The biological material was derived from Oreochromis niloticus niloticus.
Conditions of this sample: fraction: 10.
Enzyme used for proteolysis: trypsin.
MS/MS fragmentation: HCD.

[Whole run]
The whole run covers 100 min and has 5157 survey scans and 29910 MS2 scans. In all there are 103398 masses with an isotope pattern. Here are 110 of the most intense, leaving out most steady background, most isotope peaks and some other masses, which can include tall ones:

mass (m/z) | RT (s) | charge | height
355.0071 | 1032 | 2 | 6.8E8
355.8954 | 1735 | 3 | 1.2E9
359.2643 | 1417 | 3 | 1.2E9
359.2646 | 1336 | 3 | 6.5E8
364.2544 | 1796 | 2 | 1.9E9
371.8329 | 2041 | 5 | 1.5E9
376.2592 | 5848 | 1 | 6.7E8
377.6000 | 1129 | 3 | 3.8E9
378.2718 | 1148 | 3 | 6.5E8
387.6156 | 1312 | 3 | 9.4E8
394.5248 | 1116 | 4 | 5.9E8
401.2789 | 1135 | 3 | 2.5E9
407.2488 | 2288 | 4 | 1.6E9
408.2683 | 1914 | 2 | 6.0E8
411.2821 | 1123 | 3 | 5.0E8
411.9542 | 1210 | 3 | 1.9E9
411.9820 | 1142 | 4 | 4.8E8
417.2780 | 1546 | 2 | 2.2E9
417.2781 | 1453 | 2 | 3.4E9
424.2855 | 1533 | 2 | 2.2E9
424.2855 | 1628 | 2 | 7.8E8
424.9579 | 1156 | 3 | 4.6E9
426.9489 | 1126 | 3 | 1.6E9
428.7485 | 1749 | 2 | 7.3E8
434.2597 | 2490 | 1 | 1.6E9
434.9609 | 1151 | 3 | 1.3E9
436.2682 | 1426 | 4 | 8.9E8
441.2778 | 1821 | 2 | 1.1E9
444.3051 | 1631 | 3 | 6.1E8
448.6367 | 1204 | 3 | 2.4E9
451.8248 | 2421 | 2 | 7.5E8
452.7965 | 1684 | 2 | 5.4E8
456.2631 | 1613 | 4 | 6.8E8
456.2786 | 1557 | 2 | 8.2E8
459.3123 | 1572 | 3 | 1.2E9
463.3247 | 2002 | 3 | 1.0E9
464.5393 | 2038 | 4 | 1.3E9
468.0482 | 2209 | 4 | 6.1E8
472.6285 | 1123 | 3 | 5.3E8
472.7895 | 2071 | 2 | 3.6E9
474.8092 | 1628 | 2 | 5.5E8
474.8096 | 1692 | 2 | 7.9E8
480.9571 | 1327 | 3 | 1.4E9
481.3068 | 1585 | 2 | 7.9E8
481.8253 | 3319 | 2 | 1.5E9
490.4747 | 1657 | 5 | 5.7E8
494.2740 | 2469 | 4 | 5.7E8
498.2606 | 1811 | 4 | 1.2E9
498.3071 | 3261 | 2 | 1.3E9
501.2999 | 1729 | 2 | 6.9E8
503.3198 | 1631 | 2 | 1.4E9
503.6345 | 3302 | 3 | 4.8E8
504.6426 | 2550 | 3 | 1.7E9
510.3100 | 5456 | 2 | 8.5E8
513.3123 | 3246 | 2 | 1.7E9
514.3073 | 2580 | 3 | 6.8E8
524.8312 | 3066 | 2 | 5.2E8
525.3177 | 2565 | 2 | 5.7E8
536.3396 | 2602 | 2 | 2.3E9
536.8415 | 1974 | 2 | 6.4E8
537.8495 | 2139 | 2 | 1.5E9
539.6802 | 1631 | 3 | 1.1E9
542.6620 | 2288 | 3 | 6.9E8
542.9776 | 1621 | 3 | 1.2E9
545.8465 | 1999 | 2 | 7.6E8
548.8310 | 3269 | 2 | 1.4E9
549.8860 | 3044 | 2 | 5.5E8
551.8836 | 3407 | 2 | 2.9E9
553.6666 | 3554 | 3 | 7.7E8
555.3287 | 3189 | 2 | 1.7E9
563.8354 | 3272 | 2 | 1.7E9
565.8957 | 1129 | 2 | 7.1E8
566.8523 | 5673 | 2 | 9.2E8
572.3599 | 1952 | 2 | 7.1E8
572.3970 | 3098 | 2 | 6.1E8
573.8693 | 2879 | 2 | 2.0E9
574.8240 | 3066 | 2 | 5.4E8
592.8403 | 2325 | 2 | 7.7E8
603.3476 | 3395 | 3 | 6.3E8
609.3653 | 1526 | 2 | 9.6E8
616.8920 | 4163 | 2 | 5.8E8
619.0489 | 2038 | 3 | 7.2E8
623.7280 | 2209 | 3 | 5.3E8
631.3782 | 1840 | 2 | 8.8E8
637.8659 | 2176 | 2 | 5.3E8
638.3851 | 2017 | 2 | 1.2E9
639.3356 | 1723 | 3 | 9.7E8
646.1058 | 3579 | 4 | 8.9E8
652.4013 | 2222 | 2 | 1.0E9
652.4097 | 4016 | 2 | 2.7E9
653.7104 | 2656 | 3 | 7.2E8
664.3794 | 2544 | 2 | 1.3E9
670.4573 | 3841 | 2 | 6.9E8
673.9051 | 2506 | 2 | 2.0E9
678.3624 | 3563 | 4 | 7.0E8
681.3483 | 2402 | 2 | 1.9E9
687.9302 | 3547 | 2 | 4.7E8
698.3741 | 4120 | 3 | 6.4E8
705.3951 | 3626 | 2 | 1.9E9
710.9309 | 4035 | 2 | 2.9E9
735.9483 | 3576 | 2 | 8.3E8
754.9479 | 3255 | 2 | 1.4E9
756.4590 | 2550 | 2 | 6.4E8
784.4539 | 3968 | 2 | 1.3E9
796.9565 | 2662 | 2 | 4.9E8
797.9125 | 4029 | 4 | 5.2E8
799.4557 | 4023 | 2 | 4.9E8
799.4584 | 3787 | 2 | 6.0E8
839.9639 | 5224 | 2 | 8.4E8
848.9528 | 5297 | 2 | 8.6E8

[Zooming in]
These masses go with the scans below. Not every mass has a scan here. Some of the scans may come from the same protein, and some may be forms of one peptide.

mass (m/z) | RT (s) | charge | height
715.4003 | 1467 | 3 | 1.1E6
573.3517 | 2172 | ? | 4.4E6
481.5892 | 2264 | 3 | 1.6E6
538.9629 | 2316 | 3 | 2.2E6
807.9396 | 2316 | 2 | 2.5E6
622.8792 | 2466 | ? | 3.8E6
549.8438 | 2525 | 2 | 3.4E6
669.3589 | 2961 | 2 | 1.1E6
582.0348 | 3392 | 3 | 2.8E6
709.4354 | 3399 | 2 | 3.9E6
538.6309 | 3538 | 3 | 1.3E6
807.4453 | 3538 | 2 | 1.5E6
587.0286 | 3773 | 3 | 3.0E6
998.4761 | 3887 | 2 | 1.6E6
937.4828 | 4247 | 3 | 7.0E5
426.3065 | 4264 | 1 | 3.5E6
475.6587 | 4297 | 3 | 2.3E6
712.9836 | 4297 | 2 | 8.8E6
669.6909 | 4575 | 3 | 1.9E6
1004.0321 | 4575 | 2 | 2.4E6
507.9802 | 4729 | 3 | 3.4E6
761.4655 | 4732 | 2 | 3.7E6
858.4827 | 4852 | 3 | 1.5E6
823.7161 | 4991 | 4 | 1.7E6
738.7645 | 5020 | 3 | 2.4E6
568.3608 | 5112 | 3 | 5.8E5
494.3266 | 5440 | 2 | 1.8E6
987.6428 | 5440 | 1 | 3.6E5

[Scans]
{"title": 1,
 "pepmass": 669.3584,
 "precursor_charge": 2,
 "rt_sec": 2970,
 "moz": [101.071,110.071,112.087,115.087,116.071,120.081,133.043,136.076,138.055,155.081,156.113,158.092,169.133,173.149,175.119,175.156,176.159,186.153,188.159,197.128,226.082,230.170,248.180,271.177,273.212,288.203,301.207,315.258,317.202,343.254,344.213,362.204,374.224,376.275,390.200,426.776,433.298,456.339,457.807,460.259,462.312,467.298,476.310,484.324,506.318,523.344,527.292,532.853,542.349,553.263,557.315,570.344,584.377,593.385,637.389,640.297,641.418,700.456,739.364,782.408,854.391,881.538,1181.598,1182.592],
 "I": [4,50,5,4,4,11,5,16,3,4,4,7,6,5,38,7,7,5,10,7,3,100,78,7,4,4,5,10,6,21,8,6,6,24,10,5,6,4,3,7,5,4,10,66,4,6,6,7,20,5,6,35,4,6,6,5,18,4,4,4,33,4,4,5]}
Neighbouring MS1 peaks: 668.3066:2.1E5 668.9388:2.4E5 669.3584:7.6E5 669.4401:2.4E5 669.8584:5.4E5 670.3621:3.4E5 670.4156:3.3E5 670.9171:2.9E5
Proposed peptide: [+229.1629]-C[+57.0215]YSVDPVLR (high)
Protein: Vitellogenin-1 (LOC100698692, I3JK86)
Peak annotations:
230.170 → cleaved tag
484.324 → y4
175.119 → y1
854.391 → b5
136.076 → imm(Y)
390.200 → b1
158.092 → y1-NH3
271.177 → y2-NH3
362.204 → a1
553.263 → b2
640.297 → b3
133.043 → imm(C(cam))
112.087 → imm(R-NH3)
288.203 → y2
467.298 → y4-NH3
739.364 → b4

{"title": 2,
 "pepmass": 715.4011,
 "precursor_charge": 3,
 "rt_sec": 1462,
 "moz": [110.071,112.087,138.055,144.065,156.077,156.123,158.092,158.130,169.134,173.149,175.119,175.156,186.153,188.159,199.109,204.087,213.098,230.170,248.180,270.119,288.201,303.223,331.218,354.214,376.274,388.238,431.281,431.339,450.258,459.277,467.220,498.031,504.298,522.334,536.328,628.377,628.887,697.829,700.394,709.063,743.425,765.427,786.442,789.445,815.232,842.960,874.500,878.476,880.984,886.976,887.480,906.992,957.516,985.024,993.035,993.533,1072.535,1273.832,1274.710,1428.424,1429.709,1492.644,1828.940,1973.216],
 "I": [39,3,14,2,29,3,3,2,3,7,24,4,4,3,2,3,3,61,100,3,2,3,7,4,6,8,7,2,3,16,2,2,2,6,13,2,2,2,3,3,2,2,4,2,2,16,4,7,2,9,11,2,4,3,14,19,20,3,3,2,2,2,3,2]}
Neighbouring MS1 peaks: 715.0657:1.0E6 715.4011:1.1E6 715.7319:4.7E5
Proposed peptide: [+229.1629]-TGAPGTK[+229.1629]PSTGASSGGPVR isolated at M+1 (high)
Protein: Calpain 7 (CAPN7, I3JI04)
Peak annotations:
230.170 → cleaved tag
175.119 → y1
1072.535 → y12
842.960 → y16²⁺
459.277 → b3
536.328 → b7²⁺
887.480 → b16²⁺ isotope
886.976 → b16²⁺
388.238 → b2
878.476 → y17²⁺
331.218 → b1
431.281 → a3
354.214 → y3-NH3
786.442 → b13²⁺
158.092 → y1-NH3
709.063 → precursor-H2O³⁺
985.024 → b18²⁺
112.087 → imm(R-NH3)
303.223 → a1
628.377 → b9²⁺
906.992 → y18²⁺

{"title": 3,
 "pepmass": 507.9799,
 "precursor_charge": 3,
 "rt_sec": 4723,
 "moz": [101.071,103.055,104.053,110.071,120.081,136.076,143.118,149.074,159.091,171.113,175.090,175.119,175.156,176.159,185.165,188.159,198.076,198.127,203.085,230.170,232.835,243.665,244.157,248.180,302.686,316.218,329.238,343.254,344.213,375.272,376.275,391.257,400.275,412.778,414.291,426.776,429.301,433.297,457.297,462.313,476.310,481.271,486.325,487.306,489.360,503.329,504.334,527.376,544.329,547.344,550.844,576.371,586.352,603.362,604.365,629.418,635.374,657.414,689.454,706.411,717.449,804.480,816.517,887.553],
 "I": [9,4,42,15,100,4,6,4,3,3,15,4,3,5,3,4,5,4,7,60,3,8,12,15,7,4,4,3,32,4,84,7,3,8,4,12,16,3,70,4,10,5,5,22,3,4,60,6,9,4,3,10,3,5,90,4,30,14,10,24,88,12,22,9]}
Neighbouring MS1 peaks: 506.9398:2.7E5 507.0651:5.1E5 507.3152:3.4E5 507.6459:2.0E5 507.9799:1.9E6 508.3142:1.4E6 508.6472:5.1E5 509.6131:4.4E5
Proposed peptide: [+229.1629]-NIFLVAMQK[+229.1629] (very high)
Protein: Signal peptidase complex subunit 2 (SPCS2, A0A669DUB7)
Peak annotations:
120.081 → imm(F)
604.365 → b3
717.449 → b4
376.275 → y1
457.297 → b2
230.170 → cleaved tag
504.334 → y2
104.053 → imm(M)
344.213 → b1
635.374 → y3
706.411 → y4
487.306 → y2-NH3
816.517 → b5
429.301 → a2
175.090 → internal-AM-CO
244.157 → y2-NH3²⁺
689.454 → a4
576.371 → a3
887.553 → b6
101.071 → imm(Q)
203.085 → internal-AM
143.118 → internal-VA-CO
486.325 → y2-H2O
316.218 → a1
171.113 → internal-VA
586.352 → b3-H2O

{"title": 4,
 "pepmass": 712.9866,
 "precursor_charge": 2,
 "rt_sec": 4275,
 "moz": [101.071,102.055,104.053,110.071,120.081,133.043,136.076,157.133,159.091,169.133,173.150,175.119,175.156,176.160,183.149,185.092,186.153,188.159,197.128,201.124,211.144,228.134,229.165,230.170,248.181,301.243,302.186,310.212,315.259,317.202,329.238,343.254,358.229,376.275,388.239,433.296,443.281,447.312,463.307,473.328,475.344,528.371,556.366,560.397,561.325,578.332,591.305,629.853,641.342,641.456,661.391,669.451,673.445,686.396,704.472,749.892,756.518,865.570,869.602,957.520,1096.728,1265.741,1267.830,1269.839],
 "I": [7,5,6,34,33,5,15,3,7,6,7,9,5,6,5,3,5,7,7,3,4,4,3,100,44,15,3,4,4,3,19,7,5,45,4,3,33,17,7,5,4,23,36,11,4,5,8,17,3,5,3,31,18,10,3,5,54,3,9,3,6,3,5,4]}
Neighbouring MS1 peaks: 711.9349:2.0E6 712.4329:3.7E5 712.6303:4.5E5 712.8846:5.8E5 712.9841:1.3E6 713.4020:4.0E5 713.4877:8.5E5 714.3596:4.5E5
Proposed peptide: [+229.1629]-VNIIPVIAK[+229.1629] (moderate); else [+229.1629]-VNIIPVLAK[+229.1629] (very low)
Mass alone cannot separate the I and L versions.
Protein: Septin (SEPTIN10, A0A669CQ68)
Peak annotations for the leading candidate:
230.170 → cleaved tag
756.518 → y5
376.275 → y1
556.366 → b3
443.281 → b2
669.451 → b4
528.371 → a3
329.238 → b1
447.312 → y2
301.243 → a1
560.397 → y3
869.602 → y6
1096.728 → y8
641.456 → y4-H2O
310.212 → internal-IPV
704.472 → precursor-NH3²⁺
865.570 → b6

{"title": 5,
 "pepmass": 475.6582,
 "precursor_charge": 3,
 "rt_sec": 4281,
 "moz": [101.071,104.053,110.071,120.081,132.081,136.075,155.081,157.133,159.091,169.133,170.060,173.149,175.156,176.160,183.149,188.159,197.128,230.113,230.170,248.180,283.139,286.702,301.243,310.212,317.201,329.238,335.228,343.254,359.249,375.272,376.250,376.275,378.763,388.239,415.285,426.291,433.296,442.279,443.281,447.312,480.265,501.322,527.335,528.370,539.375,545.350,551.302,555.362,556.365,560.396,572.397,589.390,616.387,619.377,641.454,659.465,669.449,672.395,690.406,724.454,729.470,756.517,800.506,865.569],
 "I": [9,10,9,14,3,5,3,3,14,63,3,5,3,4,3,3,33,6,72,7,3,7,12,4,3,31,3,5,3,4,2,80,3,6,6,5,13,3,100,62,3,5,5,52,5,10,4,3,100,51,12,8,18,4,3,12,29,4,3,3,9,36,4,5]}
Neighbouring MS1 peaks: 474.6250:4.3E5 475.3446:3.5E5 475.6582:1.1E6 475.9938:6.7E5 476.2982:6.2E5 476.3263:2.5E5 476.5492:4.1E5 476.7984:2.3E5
Proposed peptide: [+229.1629]-VNIIPVIAK[+229.1629] (moderate); else [+229.1629]-VNIIPVLAK[+229.1629] (very low)
Mass alone cannot separate the I and L versions.
Protein: Septin (SEPTIN10, A0A669CQ68)
Peak annotations for the leading candidate:
556.365 → b3
443.281 → b2
376.275 → y1
230.170 → cleaved tag
169.133 → internal-PV-CO
447.312 → y2
528.370 → a3
560.396 → y3
756.517 → y5
197.128 → internal-PV
329.238 → b1
669.449 → b4
659.465 → y4
301.243 → a1
415.285 → a2
865.569 → b6
310.212 → internal-IPV
378.763 → y5²⁺
641.454 → y4-H2O
359.249 → y1-NH3

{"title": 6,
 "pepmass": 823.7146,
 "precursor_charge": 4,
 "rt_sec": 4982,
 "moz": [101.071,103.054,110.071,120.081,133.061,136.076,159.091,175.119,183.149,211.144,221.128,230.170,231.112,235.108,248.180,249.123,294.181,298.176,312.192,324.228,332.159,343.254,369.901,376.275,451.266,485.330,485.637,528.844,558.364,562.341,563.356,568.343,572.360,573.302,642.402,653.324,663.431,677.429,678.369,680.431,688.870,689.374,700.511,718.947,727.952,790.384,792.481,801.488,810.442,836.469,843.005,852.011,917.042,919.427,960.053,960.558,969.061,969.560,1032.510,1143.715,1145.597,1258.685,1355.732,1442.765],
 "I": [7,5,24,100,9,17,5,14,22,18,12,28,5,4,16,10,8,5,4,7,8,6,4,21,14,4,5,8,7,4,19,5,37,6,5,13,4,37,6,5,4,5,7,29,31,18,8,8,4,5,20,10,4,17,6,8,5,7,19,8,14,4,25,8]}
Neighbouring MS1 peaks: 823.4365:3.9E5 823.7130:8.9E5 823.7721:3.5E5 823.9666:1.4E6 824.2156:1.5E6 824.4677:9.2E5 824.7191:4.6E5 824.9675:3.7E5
Proposed peptide: [+229.1629]-IK[+229.1629]PATSSPLTFTFSPILLEHSDLYR (very high)
Protein: Ig-like domain-containing protein (A0A669E8M7)
Peak annotations:
120.081 → imm(F)
677.429 → b9²⁺
572.360 → b7²⁺
727.952 → b10²⁺
718.947 → b10-H2O²⁺
230.170 → cleaved tag
1355.732 → y11
110.071 → imm(H)
183.149 → internal-PL-CO
843.005 → b12-H2O²⁺
1032.510 → y8
563.356 → b7-H2O²⁺
211.144 → internal-PL
790.384 → y6
919.427 → y7
136.076 → imm(Y)
451.266 → y3
1145.597 → y9
175.119 → y1
653.324 → y5
221.128 → internal-TF-CO
249.123 → internal-TF
852.011 → b12²⁺
1442.765 → y12
792.481 → b11-H2O²⁺
294.181 → internal-PLT-H2O
332.159 → internal-FSP
528.844 → b6²⁺
801.488 → b11²⁺
1143.715 → b7
960.558 → b14-H2O²⁺ isotope
324.228 → internal-PIL
969.560 → b14²⁺ isotope
700.511 → b2
678.369 → y11²⁺
343.254 → b1
960.053 → b14-H2O²⁺
573.302 → y9²⁺
298.176 → internal-SPL
231.112 → internal-TF-H2O
969.061 → b14²⁺
1258.685 → y10
485.330 → b5²⁺
312.192 → internal-PLT
235.108 → internal-FS

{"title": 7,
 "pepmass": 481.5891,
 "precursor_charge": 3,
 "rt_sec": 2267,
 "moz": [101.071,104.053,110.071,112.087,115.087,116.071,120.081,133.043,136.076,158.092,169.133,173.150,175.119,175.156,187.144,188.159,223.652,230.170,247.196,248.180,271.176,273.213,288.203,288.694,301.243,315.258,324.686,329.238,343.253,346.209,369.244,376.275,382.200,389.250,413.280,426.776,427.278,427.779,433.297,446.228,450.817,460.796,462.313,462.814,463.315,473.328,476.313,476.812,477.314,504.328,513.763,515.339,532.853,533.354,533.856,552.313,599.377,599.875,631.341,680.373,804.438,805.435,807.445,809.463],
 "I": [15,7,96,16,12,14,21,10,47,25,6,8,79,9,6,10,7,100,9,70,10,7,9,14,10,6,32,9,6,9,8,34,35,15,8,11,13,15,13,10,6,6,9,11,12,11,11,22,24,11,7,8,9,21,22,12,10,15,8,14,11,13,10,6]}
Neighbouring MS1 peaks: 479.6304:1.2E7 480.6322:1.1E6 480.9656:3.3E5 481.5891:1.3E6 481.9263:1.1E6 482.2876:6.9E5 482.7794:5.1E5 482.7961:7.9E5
Proposed peptide: [+229.1629]-RFDDQYTLR (very high)
Protein: Signal peptidase complex subunit 2 (SPCS2, A0A669DUB7)
Peak annotations:
230.170 → cleaved tag
175.119 → y1
136.076 → imm(Y)
382.200 → b4²⁺
324.686 → b3²⁺
158.092 → y1-NH3
120.081 → imm(F)
112.087 → imm(R-NH3)
101.071 → imm(Q)
389.250 → y3
680.373 → y5
552.313 → y4
446.228 → b5²⁺
271.176 → y2-NH3
288.203 → y2
631.341 → b3-NH3

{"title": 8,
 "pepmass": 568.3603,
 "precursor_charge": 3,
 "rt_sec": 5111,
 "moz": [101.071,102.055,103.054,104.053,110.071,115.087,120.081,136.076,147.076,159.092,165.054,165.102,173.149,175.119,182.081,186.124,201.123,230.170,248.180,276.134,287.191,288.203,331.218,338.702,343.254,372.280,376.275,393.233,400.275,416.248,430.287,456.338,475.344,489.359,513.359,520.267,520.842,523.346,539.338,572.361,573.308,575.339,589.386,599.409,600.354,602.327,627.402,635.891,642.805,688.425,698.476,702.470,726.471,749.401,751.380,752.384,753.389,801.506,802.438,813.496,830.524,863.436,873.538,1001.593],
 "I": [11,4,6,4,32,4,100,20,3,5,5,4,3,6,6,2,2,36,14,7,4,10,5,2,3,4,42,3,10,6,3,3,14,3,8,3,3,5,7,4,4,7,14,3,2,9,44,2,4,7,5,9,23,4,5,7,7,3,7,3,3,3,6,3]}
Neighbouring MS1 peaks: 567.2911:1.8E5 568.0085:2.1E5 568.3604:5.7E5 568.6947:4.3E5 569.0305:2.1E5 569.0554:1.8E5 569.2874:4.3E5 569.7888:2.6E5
Proposed peptide: [+229.1629]-GILNVFQLNVK[+229.1629] (very high)
Protein: Vitellogenin-1 (LOC100698692, I3JK86)
Peak annotations:
120.081 → imm(F)
627.402 → b4
376.275 → y1
230.170 → cleaved tag
726.471 → b5
475.344 → y2
589.386 → y3
101.071 → imm(Q)
400.275 → b2
702.470 → y4
513.359 → b3
276.134 → internal-FQ
873.538 → b6
698.476 → a5
572.361 → y3-NH3
287.191 → b1
372.280 → a2
813.496 → y5-NH3
599.409 → a4
1001.593 → b7
830.524 → y5

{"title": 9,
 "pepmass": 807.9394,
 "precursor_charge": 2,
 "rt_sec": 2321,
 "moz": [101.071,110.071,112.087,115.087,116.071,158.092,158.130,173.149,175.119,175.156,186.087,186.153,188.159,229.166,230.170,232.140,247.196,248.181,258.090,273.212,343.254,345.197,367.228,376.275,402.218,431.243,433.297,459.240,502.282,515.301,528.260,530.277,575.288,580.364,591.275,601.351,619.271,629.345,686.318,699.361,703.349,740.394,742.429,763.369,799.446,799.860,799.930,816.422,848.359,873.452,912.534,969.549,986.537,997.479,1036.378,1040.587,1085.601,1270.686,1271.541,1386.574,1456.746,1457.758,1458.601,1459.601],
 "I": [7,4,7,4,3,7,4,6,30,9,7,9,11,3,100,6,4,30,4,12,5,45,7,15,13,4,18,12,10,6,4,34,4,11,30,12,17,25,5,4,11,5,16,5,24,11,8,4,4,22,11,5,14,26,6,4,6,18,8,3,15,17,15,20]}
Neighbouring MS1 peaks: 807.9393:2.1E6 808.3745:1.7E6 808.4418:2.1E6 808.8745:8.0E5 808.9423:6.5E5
Proposed peptide: [+229.1629]-DGQVIGIGAGQQSR (very high)
Protein: Bifunctional purine biosynthesis protein ATIC (ATIC, I3J5T1)
Peak annotations:
230.170 → cleaved tag
345.197 → b1
530.277 → b3
175.119 → y1
629.345 → b4
799.446 → b6
873.452 → y9
1270.686 → y13
742.429 → b5
986.537 → y10
402.218 → b2
601.351 → a4
912.534 → b7
703.349 → y7
502.282 → a3
158.092 → y1-NH3
186.087 → internal-GAG
101.071 → imm(Q)
112.087 → imm(R-NH3)
1085.601 → y11
686.318 → y7-NH3
969.549 → b8
1040.587 → b9
575.288 → y5
Likely co-fragmented peptide: [+229.1629]-DNC[+57.0215]PC[+57.0215]C[+57.0215]FGK[+229.1629] (2+, m/z 808.37): y1 376.275, y2 433.297, b2 459.240, y3 580.364, b3 619.271, y4 740.394, y6 997.479, b6 1036.378

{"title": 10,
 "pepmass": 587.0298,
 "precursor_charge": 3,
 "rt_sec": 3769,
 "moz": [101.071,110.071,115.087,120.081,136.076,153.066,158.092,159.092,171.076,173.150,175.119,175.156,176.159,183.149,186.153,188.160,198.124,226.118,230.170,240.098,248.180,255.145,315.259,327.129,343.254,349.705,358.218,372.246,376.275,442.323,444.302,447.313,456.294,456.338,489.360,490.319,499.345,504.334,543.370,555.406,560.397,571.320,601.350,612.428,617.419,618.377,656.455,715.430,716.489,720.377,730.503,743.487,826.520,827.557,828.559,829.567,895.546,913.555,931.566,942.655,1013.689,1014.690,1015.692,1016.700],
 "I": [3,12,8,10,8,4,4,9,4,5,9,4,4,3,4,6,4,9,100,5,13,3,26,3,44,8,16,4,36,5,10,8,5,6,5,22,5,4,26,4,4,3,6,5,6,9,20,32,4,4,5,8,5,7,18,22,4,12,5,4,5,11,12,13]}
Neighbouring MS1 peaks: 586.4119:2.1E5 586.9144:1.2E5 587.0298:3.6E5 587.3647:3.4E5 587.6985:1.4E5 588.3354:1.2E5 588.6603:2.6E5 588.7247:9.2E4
Proposed peptide: [+229.1629]-LTVLSTSLPQNK[+229.1629] (very high)
Protein: Ragulator complex protein LAMTOR1 (LAMTOR1, I3KJ12)
Peak annotations:
230.170 → cleaved tag
343.254 → b1
376.275 → y1
715.430 → y4
315.259 → a1
543.370 → b3
490.319 → y2
656.455 → b4
358.218 → y4²⁺
913.555 → b7-H2O
444.302 → b2
226.118 → internal-PQ
618.377 → y3
349.705 → y4-NH3²⁺
743.487 → b5
601.350 → y3-NH3
931.566 → b7
826.520 → b6-H2O
198.124 → internal-PQ-CO
101.071 → imm(Q)

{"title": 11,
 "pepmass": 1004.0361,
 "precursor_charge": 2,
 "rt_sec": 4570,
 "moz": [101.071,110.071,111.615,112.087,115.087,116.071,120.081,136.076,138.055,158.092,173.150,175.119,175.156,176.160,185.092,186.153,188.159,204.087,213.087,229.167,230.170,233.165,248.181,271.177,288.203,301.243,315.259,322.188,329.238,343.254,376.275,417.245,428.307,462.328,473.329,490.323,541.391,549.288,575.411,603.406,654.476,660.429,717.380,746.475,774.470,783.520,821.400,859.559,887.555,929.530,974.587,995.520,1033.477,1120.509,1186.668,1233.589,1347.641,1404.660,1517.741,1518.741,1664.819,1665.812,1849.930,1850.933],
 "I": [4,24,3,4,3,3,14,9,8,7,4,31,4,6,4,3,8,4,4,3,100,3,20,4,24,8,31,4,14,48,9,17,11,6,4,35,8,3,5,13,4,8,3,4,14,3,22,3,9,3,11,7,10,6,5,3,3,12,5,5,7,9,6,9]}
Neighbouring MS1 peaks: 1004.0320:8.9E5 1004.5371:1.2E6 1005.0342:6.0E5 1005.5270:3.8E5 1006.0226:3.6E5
Proposed peptide: [+229.1629]-IFIGNLSPDTTSDELR (very high)
Protein: RNA binding motif protein 4.1 (rbm4.1, I3KFA0)
Peak annotations:
230.170 → cleaved tag
343.254 → b1
490.323 → b2
315.259 → a1
175.119 → y1
288.203 → y2
821.400 → y7
417.245 → y3
120.081 → imm(F)
774.470 → b5
603.406 → b3
1404.660 → y13
974.587 → b7
1033.477 → y9
887.555 → b6
1665.812 → y15 isotope
660.429 → b4
158.092 → y1-NH3
995.520 → precursor-NH3²⁺
1664.819 → y15
1120.509 → y10
462.328 → a2
1518.741 → y14 isotope
575.411 → a3
1186.668 → b9
1517.741 → y14
112.087 → imm(R-NH3)
271.177 → y2-NH3
185.092 → internal-SP
746.475 → a5
213.087 → internal-PD
1347.641 → y12
1233.589 → y11
859.559 → a6

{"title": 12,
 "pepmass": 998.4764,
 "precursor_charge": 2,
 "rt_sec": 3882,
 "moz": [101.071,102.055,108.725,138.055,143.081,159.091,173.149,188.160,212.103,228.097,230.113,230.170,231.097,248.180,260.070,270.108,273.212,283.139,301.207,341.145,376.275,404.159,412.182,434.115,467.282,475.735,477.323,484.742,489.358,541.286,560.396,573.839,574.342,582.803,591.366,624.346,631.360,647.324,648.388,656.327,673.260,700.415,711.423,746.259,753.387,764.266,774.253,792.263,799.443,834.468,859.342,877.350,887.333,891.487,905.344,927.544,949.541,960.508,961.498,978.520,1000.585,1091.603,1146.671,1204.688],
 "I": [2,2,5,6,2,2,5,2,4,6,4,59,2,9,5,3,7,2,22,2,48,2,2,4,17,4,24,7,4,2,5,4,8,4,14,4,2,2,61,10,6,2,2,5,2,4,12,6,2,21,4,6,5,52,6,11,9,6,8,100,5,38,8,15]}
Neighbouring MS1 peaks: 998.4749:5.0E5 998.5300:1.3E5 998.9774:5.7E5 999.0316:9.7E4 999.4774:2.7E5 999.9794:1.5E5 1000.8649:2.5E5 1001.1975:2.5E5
Proposed peptide: none found

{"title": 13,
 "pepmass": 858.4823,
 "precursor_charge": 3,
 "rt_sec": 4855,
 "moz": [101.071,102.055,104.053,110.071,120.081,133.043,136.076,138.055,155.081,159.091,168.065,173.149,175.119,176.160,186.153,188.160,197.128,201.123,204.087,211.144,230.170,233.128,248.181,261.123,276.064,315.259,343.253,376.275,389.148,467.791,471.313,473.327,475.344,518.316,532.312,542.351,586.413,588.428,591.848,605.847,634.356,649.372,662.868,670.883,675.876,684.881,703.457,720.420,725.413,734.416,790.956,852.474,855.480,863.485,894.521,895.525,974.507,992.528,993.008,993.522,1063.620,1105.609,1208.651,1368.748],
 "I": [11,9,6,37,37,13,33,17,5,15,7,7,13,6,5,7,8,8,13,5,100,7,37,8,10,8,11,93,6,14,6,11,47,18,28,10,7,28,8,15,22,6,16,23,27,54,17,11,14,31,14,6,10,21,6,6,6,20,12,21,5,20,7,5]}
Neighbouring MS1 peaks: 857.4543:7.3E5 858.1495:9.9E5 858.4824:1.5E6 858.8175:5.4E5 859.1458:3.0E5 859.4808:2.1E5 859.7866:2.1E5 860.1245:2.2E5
Proposed peptide: [+229.1629]-AK[+229.1629]FEEFGTVLEC[+57.0215]DIVK[+229.1629] isolated at M+1 (very high)
Protein: RNA binding motif protein 4.1 (rbm4.1, I3KFA0)
Peak annotations:
230.170 → cleaved tag
376.275 → y1
684.881 → b8²⁺
475.344 → y2
120.081 → imm(F)
734.416 → b9²⁺
532.312 → b5²⁺
588.428 → y3
675.876 → b8-H2O²⁺
634.356 → b7²⁺
863.485 → y5
1105.609 → y7
992.528 → y6
703.457 → y4
605.847 → b6²⁺
467.791 → b4²⁺
725.413 → b9-H2O²⁺
790.956 → b10²⁺
133.043 → imm(C(cam))
993.008 → b13²⁺
855.480 → b11²⁺
276.064 → internal-C[+57.0215]D
102.055 → imm(E)
201.123 → internal-TV
852.474 → precursor-NH3³⁺
389.148 → internal-C[+57.0215]DI
1063.620 → b5
1368.748 → b8

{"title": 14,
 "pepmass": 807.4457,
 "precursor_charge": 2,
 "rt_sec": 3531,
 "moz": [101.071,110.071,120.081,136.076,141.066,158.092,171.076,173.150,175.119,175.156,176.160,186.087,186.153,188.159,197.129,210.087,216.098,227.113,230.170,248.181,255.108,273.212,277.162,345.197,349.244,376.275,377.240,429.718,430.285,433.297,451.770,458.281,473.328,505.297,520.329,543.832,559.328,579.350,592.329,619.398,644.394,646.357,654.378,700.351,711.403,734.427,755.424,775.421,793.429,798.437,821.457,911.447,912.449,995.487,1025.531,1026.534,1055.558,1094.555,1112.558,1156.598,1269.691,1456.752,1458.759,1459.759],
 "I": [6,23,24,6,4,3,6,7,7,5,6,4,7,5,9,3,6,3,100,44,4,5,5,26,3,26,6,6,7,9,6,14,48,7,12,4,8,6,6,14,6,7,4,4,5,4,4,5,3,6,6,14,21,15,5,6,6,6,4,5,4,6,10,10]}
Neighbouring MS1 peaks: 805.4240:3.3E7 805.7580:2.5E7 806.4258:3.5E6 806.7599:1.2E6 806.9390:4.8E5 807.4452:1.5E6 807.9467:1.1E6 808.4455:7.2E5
Proposed peptide: [+229.1629]-DLTSFSDVSGK[+229.1629] (very high)
Protein: Vitellogenin-1 (LOC100698692, I3JK86)
Peak annotations:
230.170 → cleaved tag
376.275 → y1
345.197 → b1
120.081 → imm(F)
995.487 → b7
619.398 → y4
458.281 → b2
520.329 → y3
433.297 → y2
559.328 → b3
430.285 → a2
646.357 → b4
1094.555 → b8
1055.558 → y8
821.457 → y6
798.437 → precursor-H2O²⁺
775.421 → b5-H2O
1156.598 → y9
1269.691 → y10
734.427 → y5
793.429 → b5

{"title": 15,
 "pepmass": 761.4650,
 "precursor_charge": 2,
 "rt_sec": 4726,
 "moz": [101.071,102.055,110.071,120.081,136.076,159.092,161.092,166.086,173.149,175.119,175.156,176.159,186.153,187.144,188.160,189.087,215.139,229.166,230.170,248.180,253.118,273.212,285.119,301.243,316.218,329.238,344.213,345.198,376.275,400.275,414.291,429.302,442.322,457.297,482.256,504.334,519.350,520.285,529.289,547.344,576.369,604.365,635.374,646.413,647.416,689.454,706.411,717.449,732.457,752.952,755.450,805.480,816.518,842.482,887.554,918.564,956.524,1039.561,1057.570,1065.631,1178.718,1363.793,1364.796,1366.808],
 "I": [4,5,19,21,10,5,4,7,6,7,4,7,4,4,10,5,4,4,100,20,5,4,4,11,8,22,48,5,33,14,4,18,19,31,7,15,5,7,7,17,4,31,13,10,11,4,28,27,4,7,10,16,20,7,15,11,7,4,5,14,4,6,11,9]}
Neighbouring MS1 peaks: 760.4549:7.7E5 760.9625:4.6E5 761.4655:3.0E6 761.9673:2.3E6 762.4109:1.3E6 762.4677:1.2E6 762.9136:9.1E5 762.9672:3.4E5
The same neutral mass as scan 3, in a different charge state and at about the same time. Shared peaks include that scan's b3, b4, b5, b6, y1, y2, y3 and y4.
Proposed peptide: [+229.1629]-NIFLVAMQK[+229.1629] (very high)
Protein: Signal peptidase complex subunit 2 (SPCS2, A0A669DUB7)
Peak annotations:
230.170 → cleaved tag
344.213 → b1
376.275 → y1
457.297 → b2
604.365 → b3
706.411 → y4
717.449 → b4
120.081 → imm(F)
816.518 → b5
429.302 → a2
805.480 → y5
504.334 → y2
887.554 → b6
1065.631 → y7
635.374 → y3
918.564 → y6
316.218 → a1
752.952 → precursor-NH3²⁺
345.198 → y4-NH3²⁺
101.071 → imm(Q)
1178.718 → y8
689.454 → a4
576.369 → a3

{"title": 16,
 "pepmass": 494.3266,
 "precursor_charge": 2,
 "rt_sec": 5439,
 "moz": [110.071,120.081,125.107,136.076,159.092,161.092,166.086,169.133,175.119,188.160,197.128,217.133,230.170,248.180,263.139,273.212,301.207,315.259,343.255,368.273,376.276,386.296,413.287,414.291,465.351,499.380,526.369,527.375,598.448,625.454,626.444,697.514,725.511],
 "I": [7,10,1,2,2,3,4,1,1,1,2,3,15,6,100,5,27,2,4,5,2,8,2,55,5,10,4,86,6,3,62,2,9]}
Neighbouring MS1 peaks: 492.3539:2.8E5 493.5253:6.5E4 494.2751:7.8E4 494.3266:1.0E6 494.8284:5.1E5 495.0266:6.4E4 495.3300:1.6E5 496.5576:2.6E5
Proposed peptide: [+229.1629]-ALIVVPF (very high)
Protein: Serine/arginine-rich splicing factor 11 (LOC100699175, I3JT57)
Peak annotations:
263.139 → y2
527.375 → b3
626.444 → b4
414.291 → b2
301.207 → b1
230.170 → cleaved tag
120.081 → imm(F)
499.380 → a3
725.511 → b5
386.296 → a2
598.448 → a4
273.212 → a1
166.086 → y1
697.514 → a5
197.128 → internal-VP
169.133 → internal-VP-CO

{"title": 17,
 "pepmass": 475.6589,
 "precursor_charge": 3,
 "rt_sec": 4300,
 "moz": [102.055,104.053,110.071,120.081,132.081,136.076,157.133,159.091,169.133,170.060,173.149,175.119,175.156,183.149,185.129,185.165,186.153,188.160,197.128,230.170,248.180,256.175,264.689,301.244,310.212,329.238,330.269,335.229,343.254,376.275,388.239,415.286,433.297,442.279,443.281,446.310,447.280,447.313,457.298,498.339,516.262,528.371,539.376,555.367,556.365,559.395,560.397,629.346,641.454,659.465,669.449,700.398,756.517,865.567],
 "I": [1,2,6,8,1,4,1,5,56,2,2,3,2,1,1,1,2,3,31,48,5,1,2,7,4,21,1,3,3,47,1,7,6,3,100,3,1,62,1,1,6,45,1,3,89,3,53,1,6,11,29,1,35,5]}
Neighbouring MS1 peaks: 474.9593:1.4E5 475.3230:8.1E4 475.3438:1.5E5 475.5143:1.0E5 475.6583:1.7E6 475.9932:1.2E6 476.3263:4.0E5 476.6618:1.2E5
Proposed peptide: [+229.1629]-VNIIPVIAK[+229.1629] (moderate); else [+229.1629]-VNIIPVLAK[+229.1629] (very low)
Mass alone cannot separate the I and L versions.
Protein: Septin (SEPTIN10, A0A669CQ68)
Peak annotations for the leading candidate:
443.281 → b2
556.365 → b3
447.313 → y2
169.133 → internal-PV-CO
560.397 → y3
230.170 → cleaved tag
376.275 → y1
528.371 → a3
756.517 → y5
197.128 → internal-PV
669.449 → b4
329.238 → b1
659.465 → y4
415.286 → a2
301.244 → a1
641.454 → y4-H2O
865.567 → b6
310.212 → internal-IPV
157.133 → internal-IA-CO
185.129 → internal-IA

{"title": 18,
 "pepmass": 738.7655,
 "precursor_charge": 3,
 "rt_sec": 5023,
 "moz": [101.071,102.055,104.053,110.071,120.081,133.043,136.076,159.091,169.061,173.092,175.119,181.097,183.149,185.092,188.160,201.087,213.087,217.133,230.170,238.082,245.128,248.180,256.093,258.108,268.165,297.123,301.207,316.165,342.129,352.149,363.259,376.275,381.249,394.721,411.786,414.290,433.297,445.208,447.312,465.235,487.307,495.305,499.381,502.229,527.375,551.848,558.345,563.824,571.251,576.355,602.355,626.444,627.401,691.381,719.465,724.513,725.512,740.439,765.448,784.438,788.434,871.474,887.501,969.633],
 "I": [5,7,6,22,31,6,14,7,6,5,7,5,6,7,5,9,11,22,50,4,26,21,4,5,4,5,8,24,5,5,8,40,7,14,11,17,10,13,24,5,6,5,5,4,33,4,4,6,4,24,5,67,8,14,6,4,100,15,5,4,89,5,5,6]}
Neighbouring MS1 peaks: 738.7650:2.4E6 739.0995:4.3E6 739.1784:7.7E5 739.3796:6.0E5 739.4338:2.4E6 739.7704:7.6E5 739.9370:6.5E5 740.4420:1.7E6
Against scan 16, the neutral mass is about 1226.64 Da heavier. The peaks in common include scan 16's b1, b2, b3, b4 and b5.
Proposed peptide: [+229.1629]-ALIVVPFAEGSIPDEAK[+229.1629] (very high)
Protein: Serine/arginine-rich splicing factor 11 (LOC100699175, I3JT57)
Peak annotations:
725.512 → b5
788.434 → y5
626.444 → b4
230.170 → cleaved tag
376.275 → y1
527.375 → b3
120.081 → imm(F)
245.128 → internal-PF
447.312 → y2
316.165 → internal-PFA
576.355 → y3
217.133 → internal-PF-CO
414.290 → b2
691.381 → y4
394.721 → y5²⁺
445.208 → internal-PFAE
213.087 → internal-PD
201.087 → internal-AE
301.207 → b1
185.092 → internal-PD-CO
102.055 → imm(E)
969.633 → b7
342.129 → internal-PDE
173.092 → internal-AE-CO
258.108 → internal-AEG
499.381 → a3
502.229 → internal-PFAEG
558.345 → y3-H2O

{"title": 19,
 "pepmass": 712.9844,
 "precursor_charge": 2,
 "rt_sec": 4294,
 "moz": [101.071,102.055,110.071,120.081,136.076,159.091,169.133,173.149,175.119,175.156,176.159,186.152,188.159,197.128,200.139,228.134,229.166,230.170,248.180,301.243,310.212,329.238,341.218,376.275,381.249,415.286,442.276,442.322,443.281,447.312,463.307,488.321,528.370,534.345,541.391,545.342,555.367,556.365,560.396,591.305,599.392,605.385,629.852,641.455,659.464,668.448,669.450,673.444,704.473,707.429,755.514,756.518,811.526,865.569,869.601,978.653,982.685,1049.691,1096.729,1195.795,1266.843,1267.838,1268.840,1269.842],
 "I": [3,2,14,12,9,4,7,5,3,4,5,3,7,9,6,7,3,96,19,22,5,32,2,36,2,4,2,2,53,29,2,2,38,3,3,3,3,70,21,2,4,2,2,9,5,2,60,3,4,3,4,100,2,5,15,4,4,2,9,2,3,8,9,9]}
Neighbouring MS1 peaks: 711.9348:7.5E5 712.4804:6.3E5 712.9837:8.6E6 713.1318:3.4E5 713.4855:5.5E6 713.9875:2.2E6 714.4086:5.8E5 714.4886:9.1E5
Proposed peptide: [+229.1629]-VNIIPVIAK[+229.1629] (moderate); else [+229.1629]-VNIIPVLAK[+229.1629] (very low)
Mass alone cannot separate the I and L versions.
Protein: Septin (SEPTIN10, A0A669CQ68)
Peak annotations for the leading candidate:
756.518 → y5
230.170 → cleaved tag
556.365 → b3
669.450 → b4
443.281 → b2
528.370 → a3
376.275 → y1
329.238 → b1
447.312 → y2
301.243 → a1
560.396 → y3
869.601 → y6
197.128 → internal-PV
641.455 → y4-H2O
1096.729 → y8
228.134 → internal-NI
169.133 → internal-PV-CO
200.139 → internal-NI-CO
865.569 → b6
310.212 → internal-IPV
659.464 → y4
415.286 → a2
704.473 → precursor-NH3²⁺
978.653 → b7
982.685 → y7
341.218 → internal-NII
381.249 → internal-PVIA
1049.691 → b8

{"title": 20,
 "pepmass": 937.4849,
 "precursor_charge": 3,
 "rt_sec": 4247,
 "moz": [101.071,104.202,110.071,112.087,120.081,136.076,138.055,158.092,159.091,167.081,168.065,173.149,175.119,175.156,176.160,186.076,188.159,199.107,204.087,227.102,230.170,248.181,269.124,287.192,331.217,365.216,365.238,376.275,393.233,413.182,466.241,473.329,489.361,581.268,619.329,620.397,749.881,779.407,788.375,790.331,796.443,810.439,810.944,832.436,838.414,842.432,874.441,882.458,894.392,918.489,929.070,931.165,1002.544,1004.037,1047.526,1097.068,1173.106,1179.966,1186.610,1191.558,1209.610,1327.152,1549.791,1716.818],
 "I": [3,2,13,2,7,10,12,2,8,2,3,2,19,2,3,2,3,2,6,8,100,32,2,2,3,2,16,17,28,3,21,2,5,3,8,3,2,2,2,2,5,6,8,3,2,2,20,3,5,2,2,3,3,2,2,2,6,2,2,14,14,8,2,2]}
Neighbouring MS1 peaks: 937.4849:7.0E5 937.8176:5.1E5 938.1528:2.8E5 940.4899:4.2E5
Proposed peptide: [+229.1629]-YPEWLETNK[+229.1629]PSLSPEDYQR (very high)
Protein: Peroxisomal biogenesis factor 19 (PEX19, I3KDB5)
Peak annotations:
230.170 → cleaved tag
393.233 → b1
466.241 → y3
175.119 → y1
365.238 → a1
1191.558 → y10
1209.610 → y18²⁺
136.076 → imm(Y)
619.329 → b3
810.944 → b9²⁺ isotope
159.091 → imm(W)
810.439 → b9²⁺
1173.106 → b16²⁺
894.392 → y7
413.182 → internal-PEW
101.071 → imm(Q)
581.268 → y4
1002.544 → b13²⁺
882.458 → y13²⁺
1047.526 → b6
158.092 → y1-NH3
918.489 → b5
790.331 → y6-NH3
112.087 → imm(R-NH3)

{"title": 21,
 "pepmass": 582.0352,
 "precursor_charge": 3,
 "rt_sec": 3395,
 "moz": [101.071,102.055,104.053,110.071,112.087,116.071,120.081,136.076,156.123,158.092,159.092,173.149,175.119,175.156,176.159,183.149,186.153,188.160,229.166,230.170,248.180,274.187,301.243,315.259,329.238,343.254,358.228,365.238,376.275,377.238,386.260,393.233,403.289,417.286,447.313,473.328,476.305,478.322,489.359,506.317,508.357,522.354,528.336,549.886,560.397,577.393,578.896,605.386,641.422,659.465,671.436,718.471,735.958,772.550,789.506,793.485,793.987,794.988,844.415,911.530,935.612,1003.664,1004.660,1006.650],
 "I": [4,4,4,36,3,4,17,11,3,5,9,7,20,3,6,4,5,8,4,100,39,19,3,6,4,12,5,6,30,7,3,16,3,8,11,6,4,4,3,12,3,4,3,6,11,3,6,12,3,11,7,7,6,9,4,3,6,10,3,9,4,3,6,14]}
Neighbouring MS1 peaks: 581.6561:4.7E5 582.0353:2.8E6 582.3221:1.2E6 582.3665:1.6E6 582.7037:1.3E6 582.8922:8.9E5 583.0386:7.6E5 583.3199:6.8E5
Proposed peptide: [+229.1629]-FVK[+229.1629]PLLANEVR (very high)
Protein: Vitellogenin-1 (LOC100698692, I3JK86)
Peak annotations:
230.170 → cleaved tag
175.119 → y1
274.187 → y2
120.081 → imm(F)
911.530 → y8
417.286 → b3²⁺
671.436 → b8²⁺
377.238 → b1
735.958 → b9²⁺
578.896 → b6²⁺
158.092 → y1-NH3
522.354 → b5²⁺
476.305 → b2
102.055 → imm(E)
112.087 → imm(R-NH3)

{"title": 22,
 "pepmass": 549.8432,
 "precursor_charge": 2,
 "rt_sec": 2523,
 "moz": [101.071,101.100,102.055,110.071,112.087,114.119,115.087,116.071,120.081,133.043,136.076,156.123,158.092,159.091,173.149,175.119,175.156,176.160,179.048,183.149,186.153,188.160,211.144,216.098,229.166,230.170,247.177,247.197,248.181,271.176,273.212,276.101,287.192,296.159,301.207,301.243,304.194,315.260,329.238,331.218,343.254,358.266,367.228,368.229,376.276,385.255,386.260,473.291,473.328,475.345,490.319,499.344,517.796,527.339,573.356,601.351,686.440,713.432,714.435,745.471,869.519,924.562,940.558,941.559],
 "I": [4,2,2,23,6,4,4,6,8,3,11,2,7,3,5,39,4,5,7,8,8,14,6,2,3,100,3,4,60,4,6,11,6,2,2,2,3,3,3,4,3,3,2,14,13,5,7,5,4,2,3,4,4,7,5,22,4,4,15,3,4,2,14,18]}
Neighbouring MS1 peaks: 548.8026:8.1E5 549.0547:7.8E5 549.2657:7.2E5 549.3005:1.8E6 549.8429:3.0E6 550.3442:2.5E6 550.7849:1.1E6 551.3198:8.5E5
Proposed peptide: [+229.1629]-GVSQLPLR (very high)
Protein: Bifunctional purine biosynthesis protein ATIC (ATIC, I3J5T1)
Peak annotations:
230.170 → cleaved tag
175.119 → y1
601.351 → b4
714.435 → b5
368.229 → y3-NH3
158.092 → y1-NH3
386.260 → b2
112.087 → imm(R-NH3)
287.192 → b1
385.255 → y3
573.356 → a4
473.291 → b3
686.440 → a5
713.432 → y6
271.176 → y2-NH3
101.071 → imm(Q)
358.266 → a2

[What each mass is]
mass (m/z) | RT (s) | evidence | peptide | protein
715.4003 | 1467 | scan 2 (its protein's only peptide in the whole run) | [+229.1629]-TGAPGTK[+229.1629]PSTGASSGGPVR isolated at M+1 | CAPN7 (rests on one peptide)
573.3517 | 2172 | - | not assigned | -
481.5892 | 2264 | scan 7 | [+229.1629]-RFDDQYTLR | SPCS2
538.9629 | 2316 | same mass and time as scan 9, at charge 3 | [+229.1629]-DGQVIGIGAGQQSR | ATIC
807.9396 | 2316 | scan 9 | [+229.1629]-DGQVIGIGAGQQSR | ATIC
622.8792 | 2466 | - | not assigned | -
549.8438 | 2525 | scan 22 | [+229.1629]-GVSQLPLR | ATIC
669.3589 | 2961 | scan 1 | [+229.1629]-C[+57.0215]YSVDPVLR | Vitellogenin-1 (I3JK86)
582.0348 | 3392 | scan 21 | [+229.1629]-FVK[+229.1629]PLLANEVR | Vitellogenin-1 (I3JK86)
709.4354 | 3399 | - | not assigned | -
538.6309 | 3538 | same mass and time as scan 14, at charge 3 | [+229.1629]-DLTSFSDVSGK[+229.1629] | Vitellogenin-1 (I3JK86)
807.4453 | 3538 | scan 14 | [+229.1629]-DLTSFSDVSGK[+229.1629] | Vitellogenin-1 (I3JK86)
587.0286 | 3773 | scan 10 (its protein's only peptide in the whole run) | [+229.1629]-LTVLSTSLPQNK[+229.1629] | LAMTOR1 (rests on one peptide)
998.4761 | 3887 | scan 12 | not assigned | -
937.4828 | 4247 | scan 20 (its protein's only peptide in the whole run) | [+229.1629]-YPEWLETNK[+229.1629]PSLSPEDYQR | PEX19 (rests on one peptide)
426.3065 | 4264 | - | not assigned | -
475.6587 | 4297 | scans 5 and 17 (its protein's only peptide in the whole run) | [+229.1629]-VNIIPVIAK[+229.1629] (I or L uncertain) | SEPTIN10 (rests on one peptide)
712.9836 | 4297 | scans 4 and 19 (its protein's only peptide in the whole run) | [+229.1629]-VNIIPVIAK[+229.1629] (I or L uncertain) | SEPTIN10 (rests on one peptide)
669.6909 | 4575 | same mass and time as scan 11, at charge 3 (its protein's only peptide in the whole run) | [+229.1629]-IFIGNLSPDTTSDELR | rbm4.1 (rests on one peptide)
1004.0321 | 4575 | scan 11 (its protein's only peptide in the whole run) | [+229.1629]-IFIGNLSPDTTSDELR | rbm4.1 (rests on one peptide)
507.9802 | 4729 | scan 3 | [+229.1629]-NIFLVAMQK[+229.1629] | SPCS2
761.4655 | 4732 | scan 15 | [+229.1629]-NIFLVAMQK[+229.1629] | SPCS2
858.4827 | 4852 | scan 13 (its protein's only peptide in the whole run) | [+229.1629]-AK[+229.1629]FEEFGTVLEC[+57.0215]DIVK[+229.1629] isolated at M+1 | rbm4.1 (rests on one peptide)
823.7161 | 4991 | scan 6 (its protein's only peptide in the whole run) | [+229.1629]-IK[+229.1629]PATSSPLTFTFSPILLEHSDLYR | Ig-like domain-containing protein (A0A669E8M7) (rests on one peptide)
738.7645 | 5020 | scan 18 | [+229.1629]-ALIVVPFAEGSIPDEAK[+229.1629] | Serine/arginine-rich splicing factor 11 (I3JT57)
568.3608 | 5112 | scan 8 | [+229.1629]-GILNVFQLNVK[+229.1629] | Vitellogenin-1 (I3JK86)
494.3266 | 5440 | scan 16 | [+229.1629]-ALIVVPF | Serine/arginine-rich splicing factor 11 (I3JT57)
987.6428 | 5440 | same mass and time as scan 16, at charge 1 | [+229.1629]-ALIVVPF | Serine/arginine-rich splicing factor 11 (I3JT57)

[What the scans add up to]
- Scans 1, 8, 14 and 21: 4 peptides of Vitellogenin-1 (LOC100698692, I3JK86). These scans cover residues 164-174, 810-820, 1496-1506 and 1719-1727 of its 1779 residues.
- Scans 3, 7 and 15: 2 peptides of Signal peptidase complex subunit 2 (SPCS2, A0A669DUB7). These scans cover residues 116-124 and 143-151 of its 191 residues.
- Scans 9 and 22: 2 peptides of Bifunctional purine biosynthesis protein ATIC (ATIC, I3J5T1). These scans cover residues 200-207 and 437-450 of its 591 residues.
- Scans 11 and 13: 2 peptides of RNA binding motif protein 4.1 (rbm4.1, I3KFA0). These scans cover residues 4-19 and 94-109 of its 419 residues.
- Scans 16 and 18: 2 peptides of Serine/arginine-rich splicing factor 11 (LOC100699175, I3JT57). These scans cover residues 77-93 of its 451 residues.